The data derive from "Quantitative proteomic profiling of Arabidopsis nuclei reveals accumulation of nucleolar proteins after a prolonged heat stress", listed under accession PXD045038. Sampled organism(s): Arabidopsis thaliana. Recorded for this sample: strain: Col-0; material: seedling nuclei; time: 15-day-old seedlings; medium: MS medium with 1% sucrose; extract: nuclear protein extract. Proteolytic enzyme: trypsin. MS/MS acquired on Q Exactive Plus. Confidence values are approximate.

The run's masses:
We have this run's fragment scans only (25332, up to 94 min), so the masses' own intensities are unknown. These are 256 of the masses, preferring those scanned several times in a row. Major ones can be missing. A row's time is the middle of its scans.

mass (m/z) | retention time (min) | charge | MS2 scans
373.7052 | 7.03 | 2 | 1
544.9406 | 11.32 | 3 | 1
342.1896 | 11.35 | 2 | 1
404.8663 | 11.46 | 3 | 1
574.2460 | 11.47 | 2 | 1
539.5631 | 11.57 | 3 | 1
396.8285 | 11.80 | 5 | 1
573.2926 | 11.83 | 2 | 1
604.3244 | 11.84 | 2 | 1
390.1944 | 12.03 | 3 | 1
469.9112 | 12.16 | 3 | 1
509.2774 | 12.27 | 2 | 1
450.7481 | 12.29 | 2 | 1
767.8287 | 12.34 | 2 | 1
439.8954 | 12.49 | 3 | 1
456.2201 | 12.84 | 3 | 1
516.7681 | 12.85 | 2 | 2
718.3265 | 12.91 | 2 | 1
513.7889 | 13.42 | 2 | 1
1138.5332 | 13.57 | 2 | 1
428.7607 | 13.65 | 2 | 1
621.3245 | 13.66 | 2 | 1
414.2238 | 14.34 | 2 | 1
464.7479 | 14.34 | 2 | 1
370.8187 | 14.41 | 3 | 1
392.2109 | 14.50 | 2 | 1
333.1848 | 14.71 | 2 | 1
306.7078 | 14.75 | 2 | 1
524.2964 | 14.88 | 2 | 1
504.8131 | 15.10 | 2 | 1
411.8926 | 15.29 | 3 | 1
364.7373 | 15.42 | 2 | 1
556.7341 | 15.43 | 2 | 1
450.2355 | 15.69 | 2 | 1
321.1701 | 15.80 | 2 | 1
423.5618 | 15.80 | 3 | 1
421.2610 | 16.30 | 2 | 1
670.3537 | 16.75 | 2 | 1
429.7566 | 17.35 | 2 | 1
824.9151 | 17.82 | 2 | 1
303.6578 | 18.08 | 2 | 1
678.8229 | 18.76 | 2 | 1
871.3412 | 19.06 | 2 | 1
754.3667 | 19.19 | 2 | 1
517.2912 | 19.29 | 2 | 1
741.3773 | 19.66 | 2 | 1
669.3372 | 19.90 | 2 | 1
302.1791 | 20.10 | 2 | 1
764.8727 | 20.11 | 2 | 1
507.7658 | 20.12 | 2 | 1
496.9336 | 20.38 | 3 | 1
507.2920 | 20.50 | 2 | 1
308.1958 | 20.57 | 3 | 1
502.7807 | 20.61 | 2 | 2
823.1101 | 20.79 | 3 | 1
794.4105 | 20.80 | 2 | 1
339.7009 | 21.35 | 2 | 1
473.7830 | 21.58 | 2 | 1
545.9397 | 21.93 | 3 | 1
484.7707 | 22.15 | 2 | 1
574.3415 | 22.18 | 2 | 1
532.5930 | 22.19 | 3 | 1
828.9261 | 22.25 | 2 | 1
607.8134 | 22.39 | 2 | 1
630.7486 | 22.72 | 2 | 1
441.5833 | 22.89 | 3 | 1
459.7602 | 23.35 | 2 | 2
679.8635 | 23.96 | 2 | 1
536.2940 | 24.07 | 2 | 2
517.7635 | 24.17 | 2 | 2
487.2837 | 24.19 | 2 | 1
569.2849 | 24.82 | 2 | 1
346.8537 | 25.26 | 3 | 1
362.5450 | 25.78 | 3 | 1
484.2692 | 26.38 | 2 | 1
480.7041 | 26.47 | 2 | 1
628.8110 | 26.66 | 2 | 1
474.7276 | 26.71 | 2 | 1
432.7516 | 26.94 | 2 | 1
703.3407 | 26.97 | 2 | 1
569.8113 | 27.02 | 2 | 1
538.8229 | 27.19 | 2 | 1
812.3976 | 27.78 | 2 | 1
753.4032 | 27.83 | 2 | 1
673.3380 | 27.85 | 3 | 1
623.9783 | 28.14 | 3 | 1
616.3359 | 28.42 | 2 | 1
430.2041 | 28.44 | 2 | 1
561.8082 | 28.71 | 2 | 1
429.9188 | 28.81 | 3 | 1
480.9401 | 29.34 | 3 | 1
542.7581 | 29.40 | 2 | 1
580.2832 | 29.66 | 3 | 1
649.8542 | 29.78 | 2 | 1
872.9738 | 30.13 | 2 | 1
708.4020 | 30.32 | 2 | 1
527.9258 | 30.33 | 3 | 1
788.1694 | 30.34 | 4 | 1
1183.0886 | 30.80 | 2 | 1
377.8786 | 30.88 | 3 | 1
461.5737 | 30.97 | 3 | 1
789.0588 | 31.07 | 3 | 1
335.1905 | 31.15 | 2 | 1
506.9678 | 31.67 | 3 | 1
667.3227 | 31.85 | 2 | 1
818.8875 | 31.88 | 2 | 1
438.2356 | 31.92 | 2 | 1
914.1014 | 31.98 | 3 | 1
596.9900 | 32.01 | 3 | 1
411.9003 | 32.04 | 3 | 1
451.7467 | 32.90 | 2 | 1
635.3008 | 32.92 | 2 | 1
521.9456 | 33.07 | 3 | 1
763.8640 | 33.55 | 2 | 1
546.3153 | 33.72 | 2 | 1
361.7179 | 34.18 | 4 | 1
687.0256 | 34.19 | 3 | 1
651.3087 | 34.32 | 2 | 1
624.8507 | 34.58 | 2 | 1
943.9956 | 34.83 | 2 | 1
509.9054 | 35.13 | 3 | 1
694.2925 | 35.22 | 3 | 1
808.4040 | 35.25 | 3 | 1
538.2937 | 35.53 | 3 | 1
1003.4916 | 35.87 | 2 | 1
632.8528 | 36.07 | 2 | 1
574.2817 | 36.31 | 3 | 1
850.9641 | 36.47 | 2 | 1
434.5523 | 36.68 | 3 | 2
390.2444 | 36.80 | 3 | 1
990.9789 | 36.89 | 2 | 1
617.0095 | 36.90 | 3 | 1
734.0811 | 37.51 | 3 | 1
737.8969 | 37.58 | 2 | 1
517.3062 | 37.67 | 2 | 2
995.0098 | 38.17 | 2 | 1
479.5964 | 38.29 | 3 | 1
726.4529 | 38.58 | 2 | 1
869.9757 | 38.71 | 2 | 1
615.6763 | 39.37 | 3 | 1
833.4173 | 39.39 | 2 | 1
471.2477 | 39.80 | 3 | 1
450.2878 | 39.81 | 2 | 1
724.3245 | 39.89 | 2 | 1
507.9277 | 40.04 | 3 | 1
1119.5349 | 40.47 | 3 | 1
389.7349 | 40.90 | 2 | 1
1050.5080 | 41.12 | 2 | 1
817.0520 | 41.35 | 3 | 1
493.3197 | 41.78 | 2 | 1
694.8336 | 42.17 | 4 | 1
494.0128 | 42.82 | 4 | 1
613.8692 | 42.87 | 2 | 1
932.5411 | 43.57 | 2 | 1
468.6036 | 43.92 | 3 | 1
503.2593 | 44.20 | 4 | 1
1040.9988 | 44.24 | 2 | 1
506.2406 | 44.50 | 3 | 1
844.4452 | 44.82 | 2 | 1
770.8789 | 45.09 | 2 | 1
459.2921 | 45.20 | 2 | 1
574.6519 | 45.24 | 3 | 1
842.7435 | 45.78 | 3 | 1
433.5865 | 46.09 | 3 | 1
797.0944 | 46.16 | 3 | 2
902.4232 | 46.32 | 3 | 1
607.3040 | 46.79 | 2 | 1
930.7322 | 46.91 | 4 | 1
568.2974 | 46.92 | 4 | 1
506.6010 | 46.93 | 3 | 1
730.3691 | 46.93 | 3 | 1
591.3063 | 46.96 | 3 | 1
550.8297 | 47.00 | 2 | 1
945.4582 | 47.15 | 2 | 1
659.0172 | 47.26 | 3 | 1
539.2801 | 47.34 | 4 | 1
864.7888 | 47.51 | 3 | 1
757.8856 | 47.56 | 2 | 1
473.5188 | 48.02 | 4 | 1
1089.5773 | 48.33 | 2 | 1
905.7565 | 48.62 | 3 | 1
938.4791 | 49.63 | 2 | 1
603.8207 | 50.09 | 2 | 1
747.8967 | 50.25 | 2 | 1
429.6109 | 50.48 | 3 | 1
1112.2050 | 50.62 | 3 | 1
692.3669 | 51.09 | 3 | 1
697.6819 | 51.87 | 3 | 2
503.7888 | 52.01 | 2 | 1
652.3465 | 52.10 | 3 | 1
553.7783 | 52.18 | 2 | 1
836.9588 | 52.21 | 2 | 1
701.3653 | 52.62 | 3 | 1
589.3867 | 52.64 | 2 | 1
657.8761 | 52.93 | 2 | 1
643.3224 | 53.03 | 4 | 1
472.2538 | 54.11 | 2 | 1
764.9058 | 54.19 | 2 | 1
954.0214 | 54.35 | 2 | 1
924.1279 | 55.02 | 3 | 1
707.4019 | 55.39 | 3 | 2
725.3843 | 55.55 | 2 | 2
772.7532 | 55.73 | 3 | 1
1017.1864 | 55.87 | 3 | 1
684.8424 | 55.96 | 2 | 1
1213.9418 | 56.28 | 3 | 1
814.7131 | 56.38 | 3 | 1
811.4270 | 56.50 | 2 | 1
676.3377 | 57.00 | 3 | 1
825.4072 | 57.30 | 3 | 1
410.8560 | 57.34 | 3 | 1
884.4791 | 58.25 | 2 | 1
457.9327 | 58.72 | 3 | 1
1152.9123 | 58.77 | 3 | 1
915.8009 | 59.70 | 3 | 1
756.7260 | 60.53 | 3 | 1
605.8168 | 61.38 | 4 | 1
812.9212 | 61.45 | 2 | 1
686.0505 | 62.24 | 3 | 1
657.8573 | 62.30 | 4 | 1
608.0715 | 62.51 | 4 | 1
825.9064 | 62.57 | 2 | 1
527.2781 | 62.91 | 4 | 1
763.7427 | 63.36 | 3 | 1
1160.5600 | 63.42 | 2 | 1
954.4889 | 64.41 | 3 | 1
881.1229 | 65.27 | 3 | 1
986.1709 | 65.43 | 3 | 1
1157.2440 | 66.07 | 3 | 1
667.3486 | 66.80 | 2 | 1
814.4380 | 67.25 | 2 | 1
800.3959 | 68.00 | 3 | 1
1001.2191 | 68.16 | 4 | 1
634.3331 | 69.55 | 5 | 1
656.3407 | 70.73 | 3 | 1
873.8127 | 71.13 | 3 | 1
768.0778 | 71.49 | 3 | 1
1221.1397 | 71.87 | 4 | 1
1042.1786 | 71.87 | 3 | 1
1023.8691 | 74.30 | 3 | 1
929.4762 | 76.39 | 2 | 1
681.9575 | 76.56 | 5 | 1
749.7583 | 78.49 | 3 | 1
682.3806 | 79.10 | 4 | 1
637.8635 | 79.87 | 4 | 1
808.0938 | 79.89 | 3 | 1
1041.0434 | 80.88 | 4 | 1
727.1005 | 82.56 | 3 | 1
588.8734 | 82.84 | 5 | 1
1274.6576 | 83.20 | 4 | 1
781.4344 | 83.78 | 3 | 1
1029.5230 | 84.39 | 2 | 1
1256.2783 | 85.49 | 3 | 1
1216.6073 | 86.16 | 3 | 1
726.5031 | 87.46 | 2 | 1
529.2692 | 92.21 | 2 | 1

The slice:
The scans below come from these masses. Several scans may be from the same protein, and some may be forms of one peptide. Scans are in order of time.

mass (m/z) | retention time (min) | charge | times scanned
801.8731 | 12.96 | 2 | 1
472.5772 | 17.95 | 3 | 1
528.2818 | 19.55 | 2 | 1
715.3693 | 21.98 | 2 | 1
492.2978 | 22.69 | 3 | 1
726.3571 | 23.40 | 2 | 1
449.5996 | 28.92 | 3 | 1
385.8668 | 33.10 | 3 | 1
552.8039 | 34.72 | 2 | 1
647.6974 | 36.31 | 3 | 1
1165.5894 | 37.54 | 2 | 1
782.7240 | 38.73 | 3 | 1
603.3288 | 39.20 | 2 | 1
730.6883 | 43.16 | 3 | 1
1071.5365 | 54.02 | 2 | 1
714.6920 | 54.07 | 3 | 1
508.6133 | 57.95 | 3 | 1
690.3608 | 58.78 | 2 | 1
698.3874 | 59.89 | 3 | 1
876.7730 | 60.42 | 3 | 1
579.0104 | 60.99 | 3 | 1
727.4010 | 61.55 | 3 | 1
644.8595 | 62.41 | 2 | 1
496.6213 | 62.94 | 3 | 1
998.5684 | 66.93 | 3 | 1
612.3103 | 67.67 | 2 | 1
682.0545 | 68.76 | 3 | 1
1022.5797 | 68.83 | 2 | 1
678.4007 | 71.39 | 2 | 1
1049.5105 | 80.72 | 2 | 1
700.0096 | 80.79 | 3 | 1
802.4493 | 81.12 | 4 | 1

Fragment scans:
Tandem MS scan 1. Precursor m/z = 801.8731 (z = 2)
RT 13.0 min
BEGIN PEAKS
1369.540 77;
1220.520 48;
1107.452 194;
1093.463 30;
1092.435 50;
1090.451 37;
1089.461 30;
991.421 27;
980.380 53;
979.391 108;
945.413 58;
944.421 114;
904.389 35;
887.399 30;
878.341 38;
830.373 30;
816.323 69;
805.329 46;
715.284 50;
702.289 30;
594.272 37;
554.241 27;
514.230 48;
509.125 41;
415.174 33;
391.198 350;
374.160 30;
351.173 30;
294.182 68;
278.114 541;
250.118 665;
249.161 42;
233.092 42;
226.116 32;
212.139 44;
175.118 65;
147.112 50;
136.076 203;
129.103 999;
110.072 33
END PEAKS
Likeliest peptide: no peptide assigned

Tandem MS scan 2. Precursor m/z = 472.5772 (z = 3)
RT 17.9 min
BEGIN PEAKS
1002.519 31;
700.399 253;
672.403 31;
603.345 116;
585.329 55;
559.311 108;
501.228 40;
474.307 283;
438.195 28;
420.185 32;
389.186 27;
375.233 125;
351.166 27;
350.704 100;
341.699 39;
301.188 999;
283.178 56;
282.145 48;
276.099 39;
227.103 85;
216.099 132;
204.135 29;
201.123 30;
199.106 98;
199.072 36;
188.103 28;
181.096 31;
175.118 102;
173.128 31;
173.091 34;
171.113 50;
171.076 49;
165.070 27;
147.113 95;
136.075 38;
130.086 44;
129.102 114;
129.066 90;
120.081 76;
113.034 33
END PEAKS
Likeliest peptide: TNPTTSNPEVSIR
Probability correct: 99%
Protein: ATP synthase subunit beta, chloroplastic (atpB, P19366)
Peak identities: 474.307 y4+; 700.399 y6+; 216.099 b2+; 375.233 y3+; 603.345 y5+; 175.118 y1+; 350.704 y6++; 585.329 y5-H2O+; 501.228 int. PTTSN; 341.699 y6-H2O++; 199.072 b2-NH3+; 1002.519 y9+; 188.103 a2+

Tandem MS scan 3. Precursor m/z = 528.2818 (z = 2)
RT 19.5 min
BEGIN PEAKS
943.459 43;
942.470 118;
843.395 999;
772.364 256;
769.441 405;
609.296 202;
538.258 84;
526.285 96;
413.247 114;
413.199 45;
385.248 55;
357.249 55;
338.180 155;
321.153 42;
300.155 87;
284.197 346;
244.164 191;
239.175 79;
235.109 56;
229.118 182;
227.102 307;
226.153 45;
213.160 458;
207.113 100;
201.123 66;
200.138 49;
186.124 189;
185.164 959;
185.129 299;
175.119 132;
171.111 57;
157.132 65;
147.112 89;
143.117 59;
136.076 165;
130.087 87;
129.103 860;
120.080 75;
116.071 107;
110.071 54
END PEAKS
Likeliest peptide: IVAYAAEYR
Probability correct: 99%
Protein: Glutathione S-transferase U20 (GSTU20, Q8L7C9)
Peak identities: 843.395 y7+; 185.164 a2+; 213.160 b2+; 284.197 b3+; 772.364 y6+; 609.296 y5+; 136.076 imm(Y); 338.180 y2+; 175.119 y1+; 942.470 y8+; 207.113 int. AY-CO; 538.258 y4+; 143.117 int. VA-CO; 171.111 int. VA; 235.109 int. AY; 413.199 y7-H2O++; 321.153 y2-NH3+

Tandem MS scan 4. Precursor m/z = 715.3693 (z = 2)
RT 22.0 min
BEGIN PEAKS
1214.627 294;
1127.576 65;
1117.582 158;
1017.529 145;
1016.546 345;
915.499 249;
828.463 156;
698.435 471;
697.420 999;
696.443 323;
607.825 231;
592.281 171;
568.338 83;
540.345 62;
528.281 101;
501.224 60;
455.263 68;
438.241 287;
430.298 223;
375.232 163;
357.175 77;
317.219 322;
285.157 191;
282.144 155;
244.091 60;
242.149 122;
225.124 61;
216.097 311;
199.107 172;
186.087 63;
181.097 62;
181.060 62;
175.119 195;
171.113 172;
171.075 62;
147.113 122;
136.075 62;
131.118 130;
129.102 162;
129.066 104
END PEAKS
Compared with scan 2, the neutral mass is about 14.01 Da heavier. Shared peaks include that scan's b2+, y1+ and y3+. Moved by the same mass: scan 2's y9+ to 1016.546.
Likeliest peptide: TNPTTSNPE(+14.02)VSIR
Probability correct: 85%
Also possible: other (15%)
Protein: ATP synthase subunit beta, chloroplastic (atpB, P19366)
Peak identities: 1016.546 y9+; 216.097 b2+; 1214.627 y11+; 915.499 y8+; 607.825 y11++; 175.119 y1+; 285.157 a3+; 375.232 y3+; 1117.582 y10+; 828.463 y7+

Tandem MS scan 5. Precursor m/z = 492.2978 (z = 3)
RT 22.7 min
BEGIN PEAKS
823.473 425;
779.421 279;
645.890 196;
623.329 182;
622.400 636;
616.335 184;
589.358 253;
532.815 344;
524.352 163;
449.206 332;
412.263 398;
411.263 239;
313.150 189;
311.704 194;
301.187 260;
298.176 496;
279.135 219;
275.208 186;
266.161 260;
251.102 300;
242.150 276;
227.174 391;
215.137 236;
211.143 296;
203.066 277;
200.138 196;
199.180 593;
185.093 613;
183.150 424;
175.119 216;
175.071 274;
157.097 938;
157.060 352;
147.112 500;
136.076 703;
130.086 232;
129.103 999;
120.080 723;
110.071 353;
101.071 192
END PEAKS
Likeliest peptide: SPLLLQSNPIHKK
Probability correct: 99%
Protein: Glutathione S-transferase U20 (GSTU20, Q8L7C9)
Peak identities: 129.103 y1-H2O+; 157.097 a2+; 622.400 y5+; 185.093 b2+; 199.180 int. LL-CO; 147.112 y1+; 298.176 b3+; 823.473 y7+; 183.150 int. PL-CO; 412.263 y3+; 227.174 int. LL; 110.071 imm(H); 532.815 y9++; 211.143 int. PL; 242.150 int. LQ; 266.161 int. HK; 589.358 y10++; 411.263 b4+; 130.086 y1-NH3+; 645.890 y11++; 311.704 y5++; 101.071 imm(Q); 275.208 y2+; 524.352 b5+

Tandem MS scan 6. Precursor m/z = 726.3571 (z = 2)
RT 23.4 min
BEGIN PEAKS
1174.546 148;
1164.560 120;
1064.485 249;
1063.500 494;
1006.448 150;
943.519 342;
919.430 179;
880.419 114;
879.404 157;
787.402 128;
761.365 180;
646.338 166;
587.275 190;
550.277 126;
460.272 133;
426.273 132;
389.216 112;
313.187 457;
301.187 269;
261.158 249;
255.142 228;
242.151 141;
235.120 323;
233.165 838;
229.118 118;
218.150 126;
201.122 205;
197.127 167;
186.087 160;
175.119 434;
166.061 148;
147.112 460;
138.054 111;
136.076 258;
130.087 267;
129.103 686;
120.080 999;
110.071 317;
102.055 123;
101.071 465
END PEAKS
Likeliest peptide: FLQGSGTDADELAK
Probability correct: 99%
Protein: Phototropin-1 (PHOT1, O48963)
Peak identities: 120.080 imm(F); 233.165 a2+; 129.103 y1-H2O+; 101.071 imm(Q); 147.112 y1+; 130.087 y1-NH3+; 261.158 b2+; 201.122 y2-NH3+; 587.275 y12-H2O++; 761.365 y7+; 919.430 y9+; 646.338 y6+; 186.087 int. QG; 242.151 int. LQ; 460.272 y4+; 218.150 y2+; 102.055 imm(E); 389.216 b3+

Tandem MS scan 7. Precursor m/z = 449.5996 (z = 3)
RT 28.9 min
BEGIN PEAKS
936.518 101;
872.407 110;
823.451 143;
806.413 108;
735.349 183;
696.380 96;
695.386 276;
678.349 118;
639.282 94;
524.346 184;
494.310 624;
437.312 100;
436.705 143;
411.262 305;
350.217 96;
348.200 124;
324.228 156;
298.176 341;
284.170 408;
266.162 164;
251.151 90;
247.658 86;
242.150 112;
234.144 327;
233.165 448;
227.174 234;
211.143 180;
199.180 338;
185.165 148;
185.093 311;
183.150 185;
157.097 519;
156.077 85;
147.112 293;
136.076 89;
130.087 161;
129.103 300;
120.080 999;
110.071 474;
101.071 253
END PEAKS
Against scan 5, the neutral mass is about 128.09 Da lighter. Recurring here: scan 5's b2+, b3+, b4+, b5+ and y1+. Shifted by that mass, divided by the ion's charge: that scan's y3+ to 284.170 (y2+ here), y5+ to 494.310 (y4+ here), y5++ to 247.658 (y4++ here), y7+ to 695.386 (y6+ here).
Likeliest peptide: SPLLLQSNPIHK
Probability correct: 99%
Protein: Glutathione S-transferase U20 (GSTU20, Q8L7C9)
Peak identities: 494.310 y4+; 157.097 a2+; 110.071 imm(H); 284.170 y2+; 298.176 b3+; 185.093 b2+; 411.262 b4+; 129.103 y1-H2O+; 147.112 y1+; 695.386 y6+; 101.071 imm(Q); 183.150 int. PL-CO; 524.346 b5+; 211.143 int. PL; 266.162 y2-H2O+; 130.087 y1-NH3+; 324.228 int. PLL; 823.451 y7+; 348.200 y6++; 678.349 y6-NH3+; 242.150 int. LQ; 806.413 y7-NH3+; 936.518 y8+; 437.312 int. PLLL; 251.151 int. IH; 247.658 y4++

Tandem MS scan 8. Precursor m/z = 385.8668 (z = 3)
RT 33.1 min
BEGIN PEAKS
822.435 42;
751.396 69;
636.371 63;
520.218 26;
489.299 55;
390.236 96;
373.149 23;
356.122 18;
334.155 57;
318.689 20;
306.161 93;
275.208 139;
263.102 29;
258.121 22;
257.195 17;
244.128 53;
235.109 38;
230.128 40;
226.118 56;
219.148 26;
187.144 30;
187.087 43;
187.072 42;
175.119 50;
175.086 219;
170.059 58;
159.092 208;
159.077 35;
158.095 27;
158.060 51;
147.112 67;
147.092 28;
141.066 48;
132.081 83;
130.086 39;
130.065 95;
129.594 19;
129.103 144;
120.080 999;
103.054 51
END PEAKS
Likeliest peptide: FWADFVDKK
Probability correct: 98%
Protein: Glutathione S-transferase U20 (GSTU20, Q8L7C9)
Peak identities: 120.080 imm(F); 159.092 imm(W); 129.103 y1-H2O+; 275.208 y2+; 390.236 y3+; 306.161 a2+; 751.396 y6+; 147.112 y1+; 636.371 y5+; 334.155 b2+; 489.299 y4+; 244.128 int. DK; 187.072 int. AD; 822.435 y7+; 130.086 y1-NH3+; 235.109 int. DF-CO; 159.077 int. AD-CO; 263.102 int. DF; 520.218 b4+; 373.149 int. WAD; 318.689 y5++; 129.594 y2-NH3++; 257.195 y2-H2O+

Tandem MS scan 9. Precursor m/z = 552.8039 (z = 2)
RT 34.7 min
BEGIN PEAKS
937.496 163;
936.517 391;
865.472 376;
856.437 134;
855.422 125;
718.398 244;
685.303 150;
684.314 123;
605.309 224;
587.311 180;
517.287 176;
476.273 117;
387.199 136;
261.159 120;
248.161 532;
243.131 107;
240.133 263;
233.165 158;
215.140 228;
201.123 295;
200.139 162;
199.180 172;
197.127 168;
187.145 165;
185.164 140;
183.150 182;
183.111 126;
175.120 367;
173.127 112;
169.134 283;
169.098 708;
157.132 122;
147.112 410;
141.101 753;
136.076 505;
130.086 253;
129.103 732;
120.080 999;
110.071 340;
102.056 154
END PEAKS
Likeliest peptide: APAFIELDTK
Probability correct: 99%
Protein: ATP synthase subunit beta, chloroplastic (atpB, P19366)
Peak identities: 120.080 imm(F); 141.101 a2+; 129.103 y1-H2O+; 169.098 b2+; 248.161 y2+; 147.112 y1+; 936.517 y8+; 865.472 y7+; 240.133 b3+; 130.086 y1-NH3+; 718.398 y6+; 605.309 y5+; 587.311 y5-H2O+; 517.287 y9++; 233.165 int. FI-CO; 102.056 imm(E); 387.199 b4+; 261.159 int. FI; 476.273 y4+

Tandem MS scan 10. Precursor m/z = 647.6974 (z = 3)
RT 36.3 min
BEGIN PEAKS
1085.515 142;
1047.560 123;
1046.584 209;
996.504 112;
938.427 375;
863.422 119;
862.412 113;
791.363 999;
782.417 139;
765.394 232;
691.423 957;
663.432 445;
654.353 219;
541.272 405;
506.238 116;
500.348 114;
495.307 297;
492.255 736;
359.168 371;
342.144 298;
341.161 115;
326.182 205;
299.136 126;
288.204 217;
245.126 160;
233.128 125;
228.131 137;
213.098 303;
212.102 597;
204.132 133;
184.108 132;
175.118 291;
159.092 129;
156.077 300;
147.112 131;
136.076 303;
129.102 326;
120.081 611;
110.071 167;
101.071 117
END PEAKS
Likeliest peptide: no reliable match

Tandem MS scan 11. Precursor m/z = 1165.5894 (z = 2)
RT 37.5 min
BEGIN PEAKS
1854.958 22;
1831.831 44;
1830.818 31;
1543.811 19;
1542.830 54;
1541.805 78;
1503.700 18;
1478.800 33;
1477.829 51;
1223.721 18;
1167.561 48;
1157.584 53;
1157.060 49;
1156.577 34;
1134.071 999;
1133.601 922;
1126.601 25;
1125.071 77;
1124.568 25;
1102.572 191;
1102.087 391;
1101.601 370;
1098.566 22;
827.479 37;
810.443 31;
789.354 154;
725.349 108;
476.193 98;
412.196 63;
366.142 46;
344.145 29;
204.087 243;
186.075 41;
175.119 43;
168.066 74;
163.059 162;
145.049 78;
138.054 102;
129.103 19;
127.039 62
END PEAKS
Likeliest peptide: RGM(+15.99)DVVDM(+15.99)GNPLSVPVGGATLGR
Probability correct: 60%
Also possible: other (40%)
Protein: ATP synthase subunit beta, chloroplastic (atpB, P19366), if the peptide is right
Peak identities: 789.354 b7+; 476.193 b4+; 1541.805 y16+; 412.196 b4-CH4SO+; 1157.060 p-NH3++; 175.119 y1+; 827.479 y9+; 1156.577 p-H2O++; 810.443 y9-NH3+; 344.145 b3-NH3+; 1854.958 y19+; 1223.721 y13+; 1503.700 b14+

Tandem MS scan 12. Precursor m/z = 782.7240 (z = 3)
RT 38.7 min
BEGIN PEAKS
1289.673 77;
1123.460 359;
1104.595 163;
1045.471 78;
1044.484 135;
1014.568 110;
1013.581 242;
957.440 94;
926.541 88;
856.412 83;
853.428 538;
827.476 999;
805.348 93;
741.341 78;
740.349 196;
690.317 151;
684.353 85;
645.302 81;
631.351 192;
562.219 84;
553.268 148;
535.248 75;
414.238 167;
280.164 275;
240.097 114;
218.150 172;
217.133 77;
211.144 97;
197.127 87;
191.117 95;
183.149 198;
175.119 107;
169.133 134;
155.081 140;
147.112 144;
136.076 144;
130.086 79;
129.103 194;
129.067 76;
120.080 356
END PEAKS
Likeliest peptide: RGM(+31.99)DVVDM(+15.99)GNPLSVPVGGATLGR
Probability correct: 35%
Also possible: other (65%)
Protein: ATP synthase subunit beta, chloroplastic (atpB, P19366), if the peptide is right
Peak identities: 827.476 y9+; 1123.460 b10+; 1013.581 y11+; 631.351 y7+; 414.238 y9++; 690.317 b6+; 175.119 y1+; 805.348 b7+; 926.541 y10+; 562.219 b10++

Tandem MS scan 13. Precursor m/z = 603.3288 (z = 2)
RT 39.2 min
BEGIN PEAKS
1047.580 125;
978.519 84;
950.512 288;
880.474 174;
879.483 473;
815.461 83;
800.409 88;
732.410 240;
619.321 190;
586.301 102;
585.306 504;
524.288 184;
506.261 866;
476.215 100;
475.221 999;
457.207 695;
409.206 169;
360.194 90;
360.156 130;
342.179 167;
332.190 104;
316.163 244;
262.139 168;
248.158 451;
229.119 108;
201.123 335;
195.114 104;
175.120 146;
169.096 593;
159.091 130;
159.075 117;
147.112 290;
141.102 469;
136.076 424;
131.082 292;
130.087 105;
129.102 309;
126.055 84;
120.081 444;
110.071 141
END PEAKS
Likeliest peptide: SAPAFIE(+14.02)LDTK
Probability correct: 75%
Also possible: SAPAFIELD(+14.02)TK (10%)
Protein: ATP synthase subunit beta, chloroplastic (atpB, P19366)
Peak identities, taking the likeliest candidate: 879.483 y7+; 248.158 y2+; 120.081 imm(F); 129.102 y1-H2O+; 131.082 a2+; 147.112 y1+; 950.512 y8+; 316.163 int. PAF; 732.410 y6+; 619.321 y5+; 524.288 y9++; 1047.580 y9+; 159.075 b2+; 130.087 y1-NH3+

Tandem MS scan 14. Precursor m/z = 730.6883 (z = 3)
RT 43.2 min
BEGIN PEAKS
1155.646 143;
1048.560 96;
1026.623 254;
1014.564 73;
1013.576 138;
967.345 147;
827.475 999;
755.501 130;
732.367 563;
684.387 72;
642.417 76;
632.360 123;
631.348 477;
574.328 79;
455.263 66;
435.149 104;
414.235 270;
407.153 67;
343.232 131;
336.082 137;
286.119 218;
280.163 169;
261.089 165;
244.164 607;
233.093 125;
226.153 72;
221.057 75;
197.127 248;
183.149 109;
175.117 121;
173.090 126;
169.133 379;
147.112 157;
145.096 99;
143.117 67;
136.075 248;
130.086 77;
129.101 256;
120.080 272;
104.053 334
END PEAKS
Likeliest peptide: GM(+31.99)DVVDM(+15.99)GNPLSVPVGGATLGR
Probability correct: 40%
Also possible: other (60%)
Protein: ATP synthase subunit beta, chloroplastic (atpB, P19366), if the peptide is right
Peak identities: 827.475 y9+; 631.348 y7+; 104.053 imm(M); 414.235 y9++; 967.345 b9+; 1013.576 y11+; 336.082 b3+; 175.117 y1+; 435.149 b4+; 574.328 y6+; 221.057 b2+; 407.153 a4+; 455.263 y10-NH3++

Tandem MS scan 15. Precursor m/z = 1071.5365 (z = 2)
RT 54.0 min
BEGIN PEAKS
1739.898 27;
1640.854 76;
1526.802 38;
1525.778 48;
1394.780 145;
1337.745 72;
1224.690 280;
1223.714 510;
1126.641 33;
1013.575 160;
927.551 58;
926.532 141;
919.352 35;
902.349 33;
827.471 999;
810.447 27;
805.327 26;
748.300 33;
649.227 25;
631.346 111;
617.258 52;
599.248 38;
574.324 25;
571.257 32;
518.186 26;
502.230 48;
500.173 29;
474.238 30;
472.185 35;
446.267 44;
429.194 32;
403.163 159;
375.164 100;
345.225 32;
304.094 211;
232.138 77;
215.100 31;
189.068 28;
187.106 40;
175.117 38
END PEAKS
Likeliest peptide: GMDVVDMGNPLSVPVGGATLGR
Probability correct: 99%
Protein: ATP synthase subunit beta, chloroplastic (atpB, P19366)
Peak identities: 827.471 y9+; 1223.714 y13+; 304.094 b3+; 1013.575 y11+; 403.163 b4+; 1394.780 y15+; 926.532 y10+; 631.346 y7+; 232.138 y2+; 1640.854 y17+; 1337.745 y14+; 617.258 b6+; 502.230 b5+; 1525.778 y16+; 446.267 y4+; 187.106 int. SV; 175.117 y1+; 599.248 b6-H2O+; 919.352 b9+; 748.300 b7+; 902.349 b9-NH3+; 1126.641 y12+; 429.194 int. DVVD; 345.225 y3+; 215.100 int. DV; 474.238 a5+; 189.068 b2+; 810.447 y9-NH3+; 1739.898 y18+; 805.327 b8+; 574.324 y6+

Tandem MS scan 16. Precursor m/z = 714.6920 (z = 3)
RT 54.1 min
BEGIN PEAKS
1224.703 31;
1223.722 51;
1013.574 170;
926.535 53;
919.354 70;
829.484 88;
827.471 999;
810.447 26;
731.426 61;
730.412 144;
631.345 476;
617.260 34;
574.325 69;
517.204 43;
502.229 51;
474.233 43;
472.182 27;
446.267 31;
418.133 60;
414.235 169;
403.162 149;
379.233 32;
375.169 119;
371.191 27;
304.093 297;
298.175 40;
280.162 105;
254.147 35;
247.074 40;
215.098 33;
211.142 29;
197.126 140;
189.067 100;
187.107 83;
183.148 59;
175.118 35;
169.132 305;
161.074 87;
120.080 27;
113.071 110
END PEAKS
The same neutral mass as scan 15, in a different charge state and at about the same time. Shared peaks include scan 15's b9+, y1+, y4+, y6+, y7+, y9+, y10+ and y11+.
Likeliest peptide: GMDVVDMGNPLSVPVGGATLGR
Probability correct: 99%
Protein: ATP synthase subunit beta, chloroplastic (atpB, P19366)
Peak identities: 827.471 y9+; 631.345 y7+; 169.132 int. VP-CO; 304.093 b3+; 1013.574 y11+; 414.235 y9++; 403.162 b4+; 730.412 y8+; 197.126 int. VP; 375.169 a4+; 280.162 int. PLS-H2O; 189.067 b2+; 161.074 a2+; 187.107 int. SV; 919.354 b9+; 574.325 y6+; 418.133 int. DMGN; 183.148 int. PL-CO; 926.535 y10+; 502.229 b5+; 474.233 a5+; 247.074 int. MD; 298.175 int. PLS; 254.147 int. PVG; 175.118 y1+; 617.260 b6+; 446.267 y4+; 211.142 int. PL; 810.447 y9-NH3+

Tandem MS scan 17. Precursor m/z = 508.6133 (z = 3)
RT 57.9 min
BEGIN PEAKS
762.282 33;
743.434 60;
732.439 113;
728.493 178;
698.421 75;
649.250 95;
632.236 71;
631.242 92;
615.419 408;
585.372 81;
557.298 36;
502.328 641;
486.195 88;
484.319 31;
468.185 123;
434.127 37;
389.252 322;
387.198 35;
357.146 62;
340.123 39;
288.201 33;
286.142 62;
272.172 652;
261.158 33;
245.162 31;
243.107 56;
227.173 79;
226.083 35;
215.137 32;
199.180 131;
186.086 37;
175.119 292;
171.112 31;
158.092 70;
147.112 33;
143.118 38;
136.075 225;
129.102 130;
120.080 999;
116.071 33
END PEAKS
Likeliest peptide: ENNQYFLILTLR
Probability correct: 99%
Protein: Small ribosomal subunit protein uS8c (rps8, P56801)
Peak identities: 120.080 imm(F); 502.328 y4+; 615.419 y5+; 389.252 y3+; 175.119 y1+; 136.075 imm(Y); 728.493 y6+; 199.180 int. LI-CO; 468.185 b4-H2O+; 649.250 b5+; 631.242 b5-H2O+; 486.195 b4+; 227.173 int. LI; 632.236 b5-NH3+; 158.092 y1-NH3+; 243.107 int. NQ; 340.123 b3-H2O+; 226.083 b2-H2O+; 261.158 int. FL; 288.201 y2+; 215.137 int. LT; 484.319 y4-H2O+

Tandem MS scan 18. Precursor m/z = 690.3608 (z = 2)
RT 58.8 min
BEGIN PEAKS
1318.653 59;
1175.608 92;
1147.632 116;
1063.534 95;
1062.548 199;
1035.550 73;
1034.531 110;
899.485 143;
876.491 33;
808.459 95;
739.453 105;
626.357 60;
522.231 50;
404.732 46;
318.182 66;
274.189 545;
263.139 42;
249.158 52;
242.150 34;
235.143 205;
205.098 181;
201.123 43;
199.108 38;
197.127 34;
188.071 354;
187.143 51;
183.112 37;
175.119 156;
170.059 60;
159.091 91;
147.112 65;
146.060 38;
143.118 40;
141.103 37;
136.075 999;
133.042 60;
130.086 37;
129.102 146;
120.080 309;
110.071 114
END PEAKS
Likeliest peptide: RIGGEILC(+57.02)YIW
Probability correct: 99%
Protein: Small ribosomal subunit protein uS8c (rps8, P56801)
Peak identities: 136.075 imm(Y); 1062.548 b9+; 205.098 y1+; 899.485 b8+; 1147.632 a10+; 739.453 b7+; 1175.608 b10+; 159.091 imm(W); 318.182 y2+; 626.357 b6+; 133.042 imm(C(cam))

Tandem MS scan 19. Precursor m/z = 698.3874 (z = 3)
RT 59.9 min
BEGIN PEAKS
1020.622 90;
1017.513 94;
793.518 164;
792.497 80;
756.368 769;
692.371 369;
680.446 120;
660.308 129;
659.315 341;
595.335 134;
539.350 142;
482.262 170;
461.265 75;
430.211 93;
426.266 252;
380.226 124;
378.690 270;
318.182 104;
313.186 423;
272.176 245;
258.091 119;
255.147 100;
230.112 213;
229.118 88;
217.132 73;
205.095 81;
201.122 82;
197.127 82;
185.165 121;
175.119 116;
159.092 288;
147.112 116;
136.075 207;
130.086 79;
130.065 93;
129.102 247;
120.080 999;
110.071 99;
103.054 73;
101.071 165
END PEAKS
Likeliest peptide: IAQIIGPVLDVAFPPGKM(+15.99)PN
Probability correct: 55%
Also possible: IAQIIGPVLDVAFPP(+15.99)GKMPN (35%)
Protein: ATP synthase subunit beta, chloroplastic (atpB, P19366)
Peak identities, taking the likeliest candidate: 120.080 imm(F); 756.368 y7+; 313.186 b3+; 692.371 p-H2O+++; 659.315 y6+; 378.690 y7++; 426.266 b4+; 230.112 y2+; 101.071 imm(Q); 539.350 b5+; 380.226 int. PPGK; 318.182 int. VAF; 430.211 int. PGKM(+15.99); 1020.622 b10+; 229.118 int. LD; 197.127 int. PV; 201.122 int. LD-CO; 792.497 b8+

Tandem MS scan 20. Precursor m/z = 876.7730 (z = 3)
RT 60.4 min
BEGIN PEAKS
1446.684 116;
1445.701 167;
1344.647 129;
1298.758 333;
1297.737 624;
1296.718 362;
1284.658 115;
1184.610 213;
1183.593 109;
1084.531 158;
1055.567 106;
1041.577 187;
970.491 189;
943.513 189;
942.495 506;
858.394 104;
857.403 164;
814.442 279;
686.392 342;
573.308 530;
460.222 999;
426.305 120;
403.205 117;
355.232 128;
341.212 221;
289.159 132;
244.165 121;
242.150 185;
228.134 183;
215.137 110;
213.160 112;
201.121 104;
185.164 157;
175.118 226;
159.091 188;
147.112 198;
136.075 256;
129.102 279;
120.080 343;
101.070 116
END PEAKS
Likeliest peptide: GRDTLGQEINVTC(+57.02)E(+14.02)VQQLLGNNR
Probability correct: 90%
Protein: ATP synthase subunit beta, chloroplastic (atpB, P19366)
Peak identities: 460.222 y4+; 573.308 y5+; 942.495 y8+; 686.392 y6+; 814.442 y7+; 175.118 y1+; 1184.610 y10+; 970.491 b9+; 1041.577 y9+; 242.150 int. QL; 228.134 int. IN; 1445.701 y12+; 857.403 b8+; 1084.531 b10+; 289.159 y2+; 1344.647 y11+; 355.232 int. QLL; 403.205 y3+; 101.070 imm(Q); 1284.658 b12+; 215.137 int. TL; 1183.593 b11+; 201.121 int. VT

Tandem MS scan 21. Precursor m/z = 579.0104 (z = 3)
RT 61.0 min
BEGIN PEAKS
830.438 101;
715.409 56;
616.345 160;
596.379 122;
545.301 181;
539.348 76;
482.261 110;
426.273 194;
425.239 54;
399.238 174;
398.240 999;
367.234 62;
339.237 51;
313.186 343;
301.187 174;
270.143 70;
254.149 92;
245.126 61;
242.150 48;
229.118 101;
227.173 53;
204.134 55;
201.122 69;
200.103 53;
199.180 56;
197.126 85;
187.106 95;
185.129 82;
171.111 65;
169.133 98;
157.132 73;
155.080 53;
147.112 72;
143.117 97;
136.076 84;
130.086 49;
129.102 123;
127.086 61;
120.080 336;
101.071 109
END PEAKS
Likeliest peptide: IAQIIGPVLDVAFPPGK
Probability correct: 99%
Protein: ATP synthase subunit beta, chloroplastic (atpB, P19366)
Peak identities: 398.240 y4+; 313.186 b3+; 120.080 imm(F); 426.273 b4+; 545.301 y5+; 301.187 y3+; 616.345 y6+; 129.102 y1-H2O+; 596.379 b6+; 101.071 imm(Q); 229.118 int. LD; 830.438 y8+; 169.133 int. PV-CO; 143.117 int. IG-CO; 187.106 y2-NH3+; 254.149 int. GPV; 197.126 int. PV; 185.129 b2+; 539.348 b5+; 157.132 a2+; 147.112 y1+; 201.122 int. LD-CO; 171.111 int. IG; 367.234 int. IGPV; 127.086 int. GP-CO; 715.409 y7+; 199.180 int. II-CO; 204.134 y2+; 425.239 int. PVLD; 155.080 int. GP; 227.173 int. II; 200.103 int. AQ; 130.086 y1-NH3+; 242.150 int. QI

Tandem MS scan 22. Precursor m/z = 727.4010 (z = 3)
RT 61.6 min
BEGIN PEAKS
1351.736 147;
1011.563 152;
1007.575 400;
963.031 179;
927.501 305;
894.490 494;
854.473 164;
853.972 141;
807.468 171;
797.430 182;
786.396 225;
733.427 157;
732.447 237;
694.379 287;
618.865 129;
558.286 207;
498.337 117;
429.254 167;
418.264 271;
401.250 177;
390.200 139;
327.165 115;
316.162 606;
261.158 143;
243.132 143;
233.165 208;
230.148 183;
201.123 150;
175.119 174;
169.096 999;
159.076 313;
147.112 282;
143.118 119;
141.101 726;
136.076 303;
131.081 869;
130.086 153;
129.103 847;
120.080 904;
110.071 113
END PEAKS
Likeliest peptide: SAPAFIELDTKLSIFETGIK
Probability correct: 99%
Protein: ATP synthase subunit beta, chloroplastic (atpB, P19366)
Peak identities: 169.096 int. AP; 120.080 imm(F); 131.081 a2+; 129.103 y1-H2O+; 141.101 int. AP-CO; 316.162 int. PAF; 894.490 y8+; 1007.575 y9+; 159.076 b2+; 927.501 y16++; 694.379 y6+; 147.112 y1+; 418.264 y4+; 233.165 int. FI-CO; 558.286 int. PAFIE; 230.148 int. TK; 797.430 y14++; 963.031 y17++; 807.468 y7+; 854.473 y15++ 13C; 130.086 y1-NH3+; 1011.563 y18++; 201.123 y4-NH3++; 1351.736 y12+; 261.158 int. FI; 243.132 int. IE; 853.972 y15++; 390.200 int. FIE; 618.865 y11++; 327.165 b4+

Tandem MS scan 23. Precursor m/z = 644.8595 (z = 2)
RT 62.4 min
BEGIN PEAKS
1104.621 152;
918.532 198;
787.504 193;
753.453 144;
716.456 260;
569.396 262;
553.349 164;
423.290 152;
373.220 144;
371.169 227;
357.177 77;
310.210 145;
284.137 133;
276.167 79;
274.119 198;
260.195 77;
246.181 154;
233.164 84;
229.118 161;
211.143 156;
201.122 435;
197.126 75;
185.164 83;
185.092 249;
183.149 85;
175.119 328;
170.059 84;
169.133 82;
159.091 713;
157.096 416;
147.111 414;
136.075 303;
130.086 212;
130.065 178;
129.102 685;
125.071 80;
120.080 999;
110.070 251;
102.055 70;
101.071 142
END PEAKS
Likeliest peptide: SPWMAFPVLIK
Probability correct: 99%
Protein: Probable inactive poly [ADP-ribose] polymerase SRO5 (SRO5, Q9FJJ3)
Peak identities: 120.080 imm(F); 159.091 imm(W); 129.102 y1-H2O+; 157.096 a2+; 147.111 y1+; 569.396 y5+; 716.456 y6+; 185.092 b2+; 371.169 b3+; 130.086 y1-NH3+; 918.532 y8+; 787.504 y7+; 1104.621 y9+; 310.210 int. PVL; 284.137 int. PW; 169.133 int. PV-CO; 260.195 y2+; 197.126 int. PV

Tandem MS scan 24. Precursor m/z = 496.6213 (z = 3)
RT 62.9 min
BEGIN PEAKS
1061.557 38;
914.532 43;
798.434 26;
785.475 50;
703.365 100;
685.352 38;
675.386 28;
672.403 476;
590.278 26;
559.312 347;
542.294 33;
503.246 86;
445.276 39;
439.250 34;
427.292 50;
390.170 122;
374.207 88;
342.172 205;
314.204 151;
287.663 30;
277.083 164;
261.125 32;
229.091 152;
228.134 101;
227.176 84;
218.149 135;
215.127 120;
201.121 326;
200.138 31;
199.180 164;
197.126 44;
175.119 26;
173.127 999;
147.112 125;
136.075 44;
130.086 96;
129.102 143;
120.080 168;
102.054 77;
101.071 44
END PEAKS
Likeliest peptide: TVLIM(+15.99)ELINNIAK
Probability correct: 99%
Protein: ATP synthase subunit beta, chloroplastic (atpB, P19366)
Peak identities: 173.127 a2+; 672.403 y6+; 559.312 y5+; 201.121 b2+; 342.172 int. INN; 277.083 int. M(+15.99)E; 199.180 int. LI-CO; 229.091 int. NN; 314.204 b3+; 129.102 y1-H2O+; 218.149 y2+; 147.112 y1+; 228.134 int. IN; 703.365 b6+; 130.086 y1-NH3+; 374.207 int. LIM(+15.99); 503.246 int. LIM(+15.99)E; 227.176 int. LI; 102.054 imm(E); 785.475 y7+; 427.292 b4+; 914.532 y8+; 445.276 y4+; 1061.557 y9+; 685.352 b6-H2O+; 542.294 y5-NH3+; 261.125 int. IM(+15.99); 200.138 y2-H2O+; 798.434 b7-H2O+

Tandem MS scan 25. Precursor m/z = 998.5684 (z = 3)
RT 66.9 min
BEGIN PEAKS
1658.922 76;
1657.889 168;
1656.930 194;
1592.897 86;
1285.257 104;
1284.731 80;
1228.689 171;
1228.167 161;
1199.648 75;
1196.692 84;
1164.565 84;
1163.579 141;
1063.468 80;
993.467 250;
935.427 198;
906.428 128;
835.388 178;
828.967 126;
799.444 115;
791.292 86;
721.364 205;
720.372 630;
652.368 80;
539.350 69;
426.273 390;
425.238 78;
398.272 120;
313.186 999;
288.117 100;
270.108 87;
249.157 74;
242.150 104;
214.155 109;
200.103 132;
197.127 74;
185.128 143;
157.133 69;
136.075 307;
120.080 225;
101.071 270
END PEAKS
Against scan 21, the neutral mass is about 1258.67 Da heavier. Shared peaks include scan 21's b2+, b3+, b4+ and b5+. Moved by the same mass: scan 21's y4+ to 1656.930 (y15+ here).
Likeliest peptide: IAQIIGPVLDVAFPPGKM(+15.99)PNIYNALVVK
Probability correct: 60%
Also possible: other (40%)
Protein: ATP synthase subunit beta, chloroplastic (atpB, P19366), if the peptide is right
Peak identities: 313.186 b3+; 426.273 b4+; 136.075 imm(Y); 101.071 imm(Q); 120.080 imm(F); 1656.930 y15+; 1228.167 y23++; 185.128 b2+; 200.103 int. AQ; 828.967 y15++; 214.155 int. QI-CO; 242.150 int. QI; 1284.731 y24++; 425.238 int. PVLD; 1199.648 y22++; 197.127 int. PV; 539.350 b5+; 157.133 a2+

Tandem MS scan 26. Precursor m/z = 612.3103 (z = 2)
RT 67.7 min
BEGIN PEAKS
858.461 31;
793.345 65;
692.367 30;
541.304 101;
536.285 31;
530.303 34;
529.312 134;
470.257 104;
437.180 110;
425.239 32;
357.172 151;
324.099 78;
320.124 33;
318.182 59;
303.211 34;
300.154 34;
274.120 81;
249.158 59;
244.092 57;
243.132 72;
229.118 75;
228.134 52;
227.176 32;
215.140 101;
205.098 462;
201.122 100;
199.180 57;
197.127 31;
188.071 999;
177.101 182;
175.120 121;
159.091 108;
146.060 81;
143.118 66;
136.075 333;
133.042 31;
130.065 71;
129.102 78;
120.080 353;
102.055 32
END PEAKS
Against scan 18, the neutral mass is about 156.10 Da lighter. The peaks in common include that scan's y1+ and y2+. Shifted by that mass: that scan's b6+ to 470.257 (b5+ here).
Likeliest peptide: IGGEILC(+57.02)YIW
Probability correct: 99%
Protein: Small ribosomal subunit protein uS8c (rps8, P56801)
Peak identities: 205.098 y1+; 136.075 imm(Y); 357.172 b4+; 159.091 imm(W); 470.257 b5+; 143.118 a2+; 318.182 y2+; 244.092 int. GGE; 228.134 b3+; 300.154 int. GEI; 102.055 imm(E); 133.042 imm(C(cam))

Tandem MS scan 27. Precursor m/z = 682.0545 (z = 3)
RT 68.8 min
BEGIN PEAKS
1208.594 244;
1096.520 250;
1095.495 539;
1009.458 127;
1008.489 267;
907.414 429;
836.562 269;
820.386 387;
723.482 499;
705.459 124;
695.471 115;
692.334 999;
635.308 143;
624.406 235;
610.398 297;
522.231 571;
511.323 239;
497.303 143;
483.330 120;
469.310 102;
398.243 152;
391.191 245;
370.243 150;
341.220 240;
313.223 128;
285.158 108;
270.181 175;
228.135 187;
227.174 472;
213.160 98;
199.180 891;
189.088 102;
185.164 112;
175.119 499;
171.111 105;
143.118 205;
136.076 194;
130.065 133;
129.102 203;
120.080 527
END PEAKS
Likeliest peptide: ILGGIGIVILSTSQGIMTDR
Probability correct: 99%
Protein: Small ribosomal subunit protein uS8c (rps8, P56801)
Peak identities: 692.334 y6+; 199.180 a2+; 522.231 y4+; 1095.495 y10+; 175.119 y1+; 723.482 b8+; 227.174 b2+; 907.414 y8+; 820.386 y7+; 836.562 b9+; 1008.489 y9+; 391.191 y3+; 1208.594 y11+; 341.220 b4+; 511.323 b6+; 624.406 b7+; 143.118 int. LG-CO; 228.135 int. LGG; 270.181 int. GIV; 635.308 y5+; 313.223 a4+; 705.459 b8-H2O+; 483.330 a6+; 185.164 int. IV-CO; 171.111 int. LG; 189.088 int. ST; 213.160 int. IV

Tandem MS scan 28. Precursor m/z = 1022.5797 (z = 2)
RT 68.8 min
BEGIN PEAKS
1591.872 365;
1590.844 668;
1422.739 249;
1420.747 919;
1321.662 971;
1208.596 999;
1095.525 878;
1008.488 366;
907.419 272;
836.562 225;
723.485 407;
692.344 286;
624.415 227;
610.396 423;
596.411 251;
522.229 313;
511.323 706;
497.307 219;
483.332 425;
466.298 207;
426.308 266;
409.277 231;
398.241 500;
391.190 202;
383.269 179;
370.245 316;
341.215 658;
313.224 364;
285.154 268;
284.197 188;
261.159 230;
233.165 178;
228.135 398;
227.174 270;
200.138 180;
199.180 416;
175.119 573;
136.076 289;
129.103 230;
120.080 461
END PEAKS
Same neutral mass as scan 27, in a different charge state and at about the same time. Recurring here: scan 27's b9+, y1+, y3+, y4+, y6+, y8+, y9+ and y11+.
Likeliest peptide: ILGGIGIVILSTSQGIMTDR
Probability correct: 99%
Protein: Small ribosomal subunit protein uS8c (rps8, P56801)
Peak identities: 1208.596 y11+; 1321.662 y12+; 1420.747 y13+; 1095.525 y10+; 511.323 b6+; 1590.844 y15+; 341.215 b4+; 175.119 y1+; 483.332 a6+; 199.180 a2+; 723.485 b8+; 228.135 int. LGG; 1008.488 y9+; 313.224 a4+; 522.229 y4+; 692.344 y6+; 907.419 y8+; 227.174 b2+; 285.154 int. GGIG; 596.411 a7+; 624.415 b7+; 836.562 b9+; 391.190 y3+; 284.197 b3+; 383.269 int. IGIV

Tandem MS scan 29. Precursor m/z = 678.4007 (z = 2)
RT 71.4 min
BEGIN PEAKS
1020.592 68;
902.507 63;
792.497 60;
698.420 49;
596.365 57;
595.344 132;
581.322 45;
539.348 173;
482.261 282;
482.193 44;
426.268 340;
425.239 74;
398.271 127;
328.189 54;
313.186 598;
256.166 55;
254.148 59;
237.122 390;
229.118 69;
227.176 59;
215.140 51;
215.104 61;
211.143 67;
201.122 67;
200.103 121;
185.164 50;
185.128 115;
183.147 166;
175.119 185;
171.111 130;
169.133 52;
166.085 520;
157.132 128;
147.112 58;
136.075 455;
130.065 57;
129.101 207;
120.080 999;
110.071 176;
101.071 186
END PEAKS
Compared with scan 21, this peptide measures about 379.22 Da lighter. Shared peaks include that scan's b2+, b3+, b4+, b5+ and b6+. Moved by the same mass: that scan's y5+ to 166.085 (y1+ here), y6+ to 237.122 (y2+ here).
Likeliest peptide: IAQIIGPVLDVAF
Probability correct: 99%
Protein: ATP synthase subunit beta, chloroplastic (atpB, P19366)
Peak identities: 120.080 imm(F); 313.186 b3+; 166.085 y1+; 237.122 y2+; 426.268 b4+; 101.071 imm(Q); 539.348 b5+; 595.344 int. PVLDVA; 171.111 int. IG; 157.132 a2+; 398.271 a4+; 200.103 int. AQ; 185.128 b2+; 425.239 int. PVLD; 229.118 int. LD; 1020.592 b10+; 201.122 int. LD-CO; 792.497 b8+; 254.148 int. GPV; 596.365 b6+

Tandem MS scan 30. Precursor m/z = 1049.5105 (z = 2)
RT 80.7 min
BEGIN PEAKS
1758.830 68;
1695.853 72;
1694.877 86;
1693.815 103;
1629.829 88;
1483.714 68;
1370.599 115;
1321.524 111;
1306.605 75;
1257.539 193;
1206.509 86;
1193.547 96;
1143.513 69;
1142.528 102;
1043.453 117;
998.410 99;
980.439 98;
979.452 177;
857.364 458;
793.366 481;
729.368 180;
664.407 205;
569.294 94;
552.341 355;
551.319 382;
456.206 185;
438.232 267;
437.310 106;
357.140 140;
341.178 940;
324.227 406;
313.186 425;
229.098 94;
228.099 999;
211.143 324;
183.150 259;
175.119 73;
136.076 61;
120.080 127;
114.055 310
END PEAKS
Likeliest peptide: (+42.01)-ANLPILLDYWPSM(+15.99)FGM(+15.99)R
Probability correct: 99%
Protein: Glutathione S-transferase U20 (GSTU20, Q8L7C9)
Peak identities: 228.099 b2+; 341.178 b3+; 793.366 y7-CH4SO+; 857.364 y7+; 313.186 a3+; 324.227 int. LPI; 551.319 b5+; 552.341 int. PILLD; 211.143 int. LP; 114.055 b1+; 438.232 b4+; 183.150 int. LP-CO; 664.407 b6+; 1257.539 y10-CH4SO+; 979.452 y8-CH4SO+; 120.080 imm(F); 1043.453 y8+; 1321.524 y10+; 437.310 int. LPIL; 1206.509 y9+; 175.119 y1+; 1483.714 y12-CH4SO+; 136.076 imm(Y)

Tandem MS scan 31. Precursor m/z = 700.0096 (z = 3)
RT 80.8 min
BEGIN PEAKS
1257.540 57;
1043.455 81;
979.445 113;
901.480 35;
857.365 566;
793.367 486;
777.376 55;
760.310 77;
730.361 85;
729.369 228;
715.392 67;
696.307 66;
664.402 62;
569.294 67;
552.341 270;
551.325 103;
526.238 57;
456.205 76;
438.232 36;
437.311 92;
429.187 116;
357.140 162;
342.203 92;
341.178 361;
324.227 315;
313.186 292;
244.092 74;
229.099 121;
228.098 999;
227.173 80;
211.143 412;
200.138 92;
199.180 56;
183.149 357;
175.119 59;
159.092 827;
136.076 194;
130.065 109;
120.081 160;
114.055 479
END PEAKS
Same neutral mass as scan 30, at another charge and at about the same time. Shared peaks include scan 30's b2+, b3+, b4+, b5+, b6+, y1+, y7+ and y8+.
Likeliest peptide: (+42.01)-ANLPILLDYWPSM(+15.99)FGM(+15.99)R
Probability correct: 99%
Protein: Glutathione S-transferase U20 (GSTU20, Q8L7C9)
Peak identities: 228.098 b2+; 159.092 imm(W); 857.365 y7+; 793.367 y7-CH4SO+; 114.055 b1+; 211.143 int. LP; 341.178 b3+; 183.149 int. LP-CO; 324.227 int. LPI; 313.186 a3+; 552.341 int. PILLD; 136.076 imm(Y); 120.081 imm(F); 429.187 y7++; 979.445 y8-CH4SO+; 551.325 b5+; 342.203 int. LLD; 437.311 int. LPIL; 1043.455 y8+; 227.173 int. IL; 760.310 y6+; 664.402 b6+; 175.119 y1+; 1257.540 y10-CH4SO+; 526.238 y4+; 199.180 int. IL-CO; 438.232 b4+

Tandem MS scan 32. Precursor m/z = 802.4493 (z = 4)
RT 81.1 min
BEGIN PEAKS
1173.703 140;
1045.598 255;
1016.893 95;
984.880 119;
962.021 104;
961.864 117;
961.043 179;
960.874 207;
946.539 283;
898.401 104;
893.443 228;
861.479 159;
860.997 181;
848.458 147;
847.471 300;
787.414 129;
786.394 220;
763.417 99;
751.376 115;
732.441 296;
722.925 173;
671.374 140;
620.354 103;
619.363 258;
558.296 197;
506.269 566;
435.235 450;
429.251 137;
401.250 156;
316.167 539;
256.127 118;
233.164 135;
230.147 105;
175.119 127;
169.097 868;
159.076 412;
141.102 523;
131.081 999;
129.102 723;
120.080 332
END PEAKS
Likeliest peptide: SAPAFIELDTKLSIFETGIKVVDLLAPYR
Probability correct: 99%
Protein: ATP synthase subunit beta, chloroplastic (atpB, P19366)
Peak identities: 131.081 a2+; 169.097 int. AP; 506.269 y4+; 316.167 int. PAF; 141.102 int. AP-CO; 435.235 y3+; 159.076 b2+; 120.080 imm(F); 847.471 y7+; 732.441 y6+; 946.539 y8+; 619.363 y5+; 1045.598 y9+; 960.874 y25+++; 558.296 int. PAFIE; 860.997 y15++; 961.043 y17++; 722.925 y13++; 671.374 int. PAFIEL; 1173.703 y10+; 429.251 int. PAFI; 175.119 y1+; 256.127 b3+; 1016.893 y27+++

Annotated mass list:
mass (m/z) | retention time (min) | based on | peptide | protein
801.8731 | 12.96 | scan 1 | unlabelled | -
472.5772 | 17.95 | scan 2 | TNPTTSNPEVSIR | atpB
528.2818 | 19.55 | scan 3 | IVAYAAEYR | GSTU20
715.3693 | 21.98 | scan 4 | TNPTTSNPE(+14.02)VSIR | atpB
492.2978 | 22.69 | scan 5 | SPLLLQSNPIHKK | GSTU20
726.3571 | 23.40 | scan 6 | FLQGSGTDADELAK | PHOT1
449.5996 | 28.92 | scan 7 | SPLLLQSNPIHK | GSTU20
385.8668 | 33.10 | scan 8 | FWADFVDKK | GSTU20
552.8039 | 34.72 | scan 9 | APAFIELDTK | atpB
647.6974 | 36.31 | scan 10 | unlabelled | -
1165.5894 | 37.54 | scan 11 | RGM(+15.99)DVVDM(+15.99)GNPLSVPVGGATLGR (uncertain) | atpB, if the peptide is right
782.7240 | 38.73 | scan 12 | RGM(+31.99)DVVDM(+15.99)GNPLSVPVGGATLGR (only a guess) | atpB, if the peptide is right
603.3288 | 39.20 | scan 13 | SAPAFIE(+14.02)LDTK (site uncertain) | atpB
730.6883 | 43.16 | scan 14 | GM(+31.99)DVVDM(+15.99)GNPLSVPVGGATLGR (only a guess) | atpB, if the peptide is right
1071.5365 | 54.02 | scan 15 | GMDVVDMGNPLSVPVGGATLGR | atpB
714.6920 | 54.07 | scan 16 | GMDVVDMGNPLSVPVGGATLGR | atpB
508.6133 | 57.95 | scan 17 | ENNQYFLILTLR | rps8
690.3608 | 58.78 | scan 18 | RIGGEILC(+57.02)YIW | rps8
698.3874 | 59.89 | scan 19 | IAQIIGPVLDVAFPPGKM(+15.99)PN (site uncertain) | atpB
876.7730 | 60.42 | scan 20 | GRDTLGQEINVTC(+57.02)E(+14.02)VQQLLGNNR | atpB
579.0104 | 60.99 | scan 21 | IAQIIGPVLDVAFPPGK | atpB
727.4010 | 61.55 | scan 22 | SAPAFIELDTKLSIFETGIK | atpB
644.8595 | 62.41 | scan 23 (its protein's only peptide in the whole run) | SPWMAFPVLIK | SRO5 (rests on one peptide)
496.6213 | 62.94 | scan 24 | TVLIM(+15.99)ELINNIAK | atpB
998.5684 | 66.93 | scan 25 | IAQIIGPVLDVAFPPGKM(+15.99)PNIYNALVVK (uncertain) | atpB, if the peptide is right
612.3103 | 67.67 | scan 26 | IGGEILC(+57.02)YIW | rps8
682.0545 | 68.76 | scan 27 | ILGGIGIVILSTSQGIMTDR | rps8
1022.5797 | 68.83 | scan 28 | ILGGIGIVILSTSQGIMTDR | rps8
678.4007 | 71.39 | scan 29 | IAQIIGPVLDVAF | atpB
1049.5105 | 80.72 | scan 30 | (+42.01)-ANLPILLDYWPSM(+15.99)FGM(+15.99)R | GSTU20
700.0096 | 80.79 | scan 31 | (+42.01)-ANLPILLDYWPSM(+15.99)FGM(+15.99)R | GSTU20
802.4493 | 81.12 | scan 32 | SAPAFIELDTKLSIFETGIKVVDLLAPYR | atpB

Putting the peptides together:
- Scans 2, 4, 9, 13, 15, 16, 19, 20, 21, 22, 24, 29 and 32: 11 peptides of ATP synthase subunit beta, chloroplastic (atpB, P19366). These scans cover residues 3-15, 23-42, 51-73, 88-109, 135-163 and 179-191 of its 498 residues. Scans 11, 12, 14 and 25 may belong here too.
- Scans 3, 5, 7, 8, 30 and 31: 5 peptides of Glutathione S-transferase U20 (GSTU20, Q8L7C9). These scans cover residues 2-18, 41-53, 97-105 and 205-213 of its 217 residues.
- Scans 17, 18, 26, 27 and 28: 4 peptides of Small ribosomal subunit protein uS8c (rps8, P56801). These scans cover residues 53-64, 99-118 and 124-134 of its 134 residues.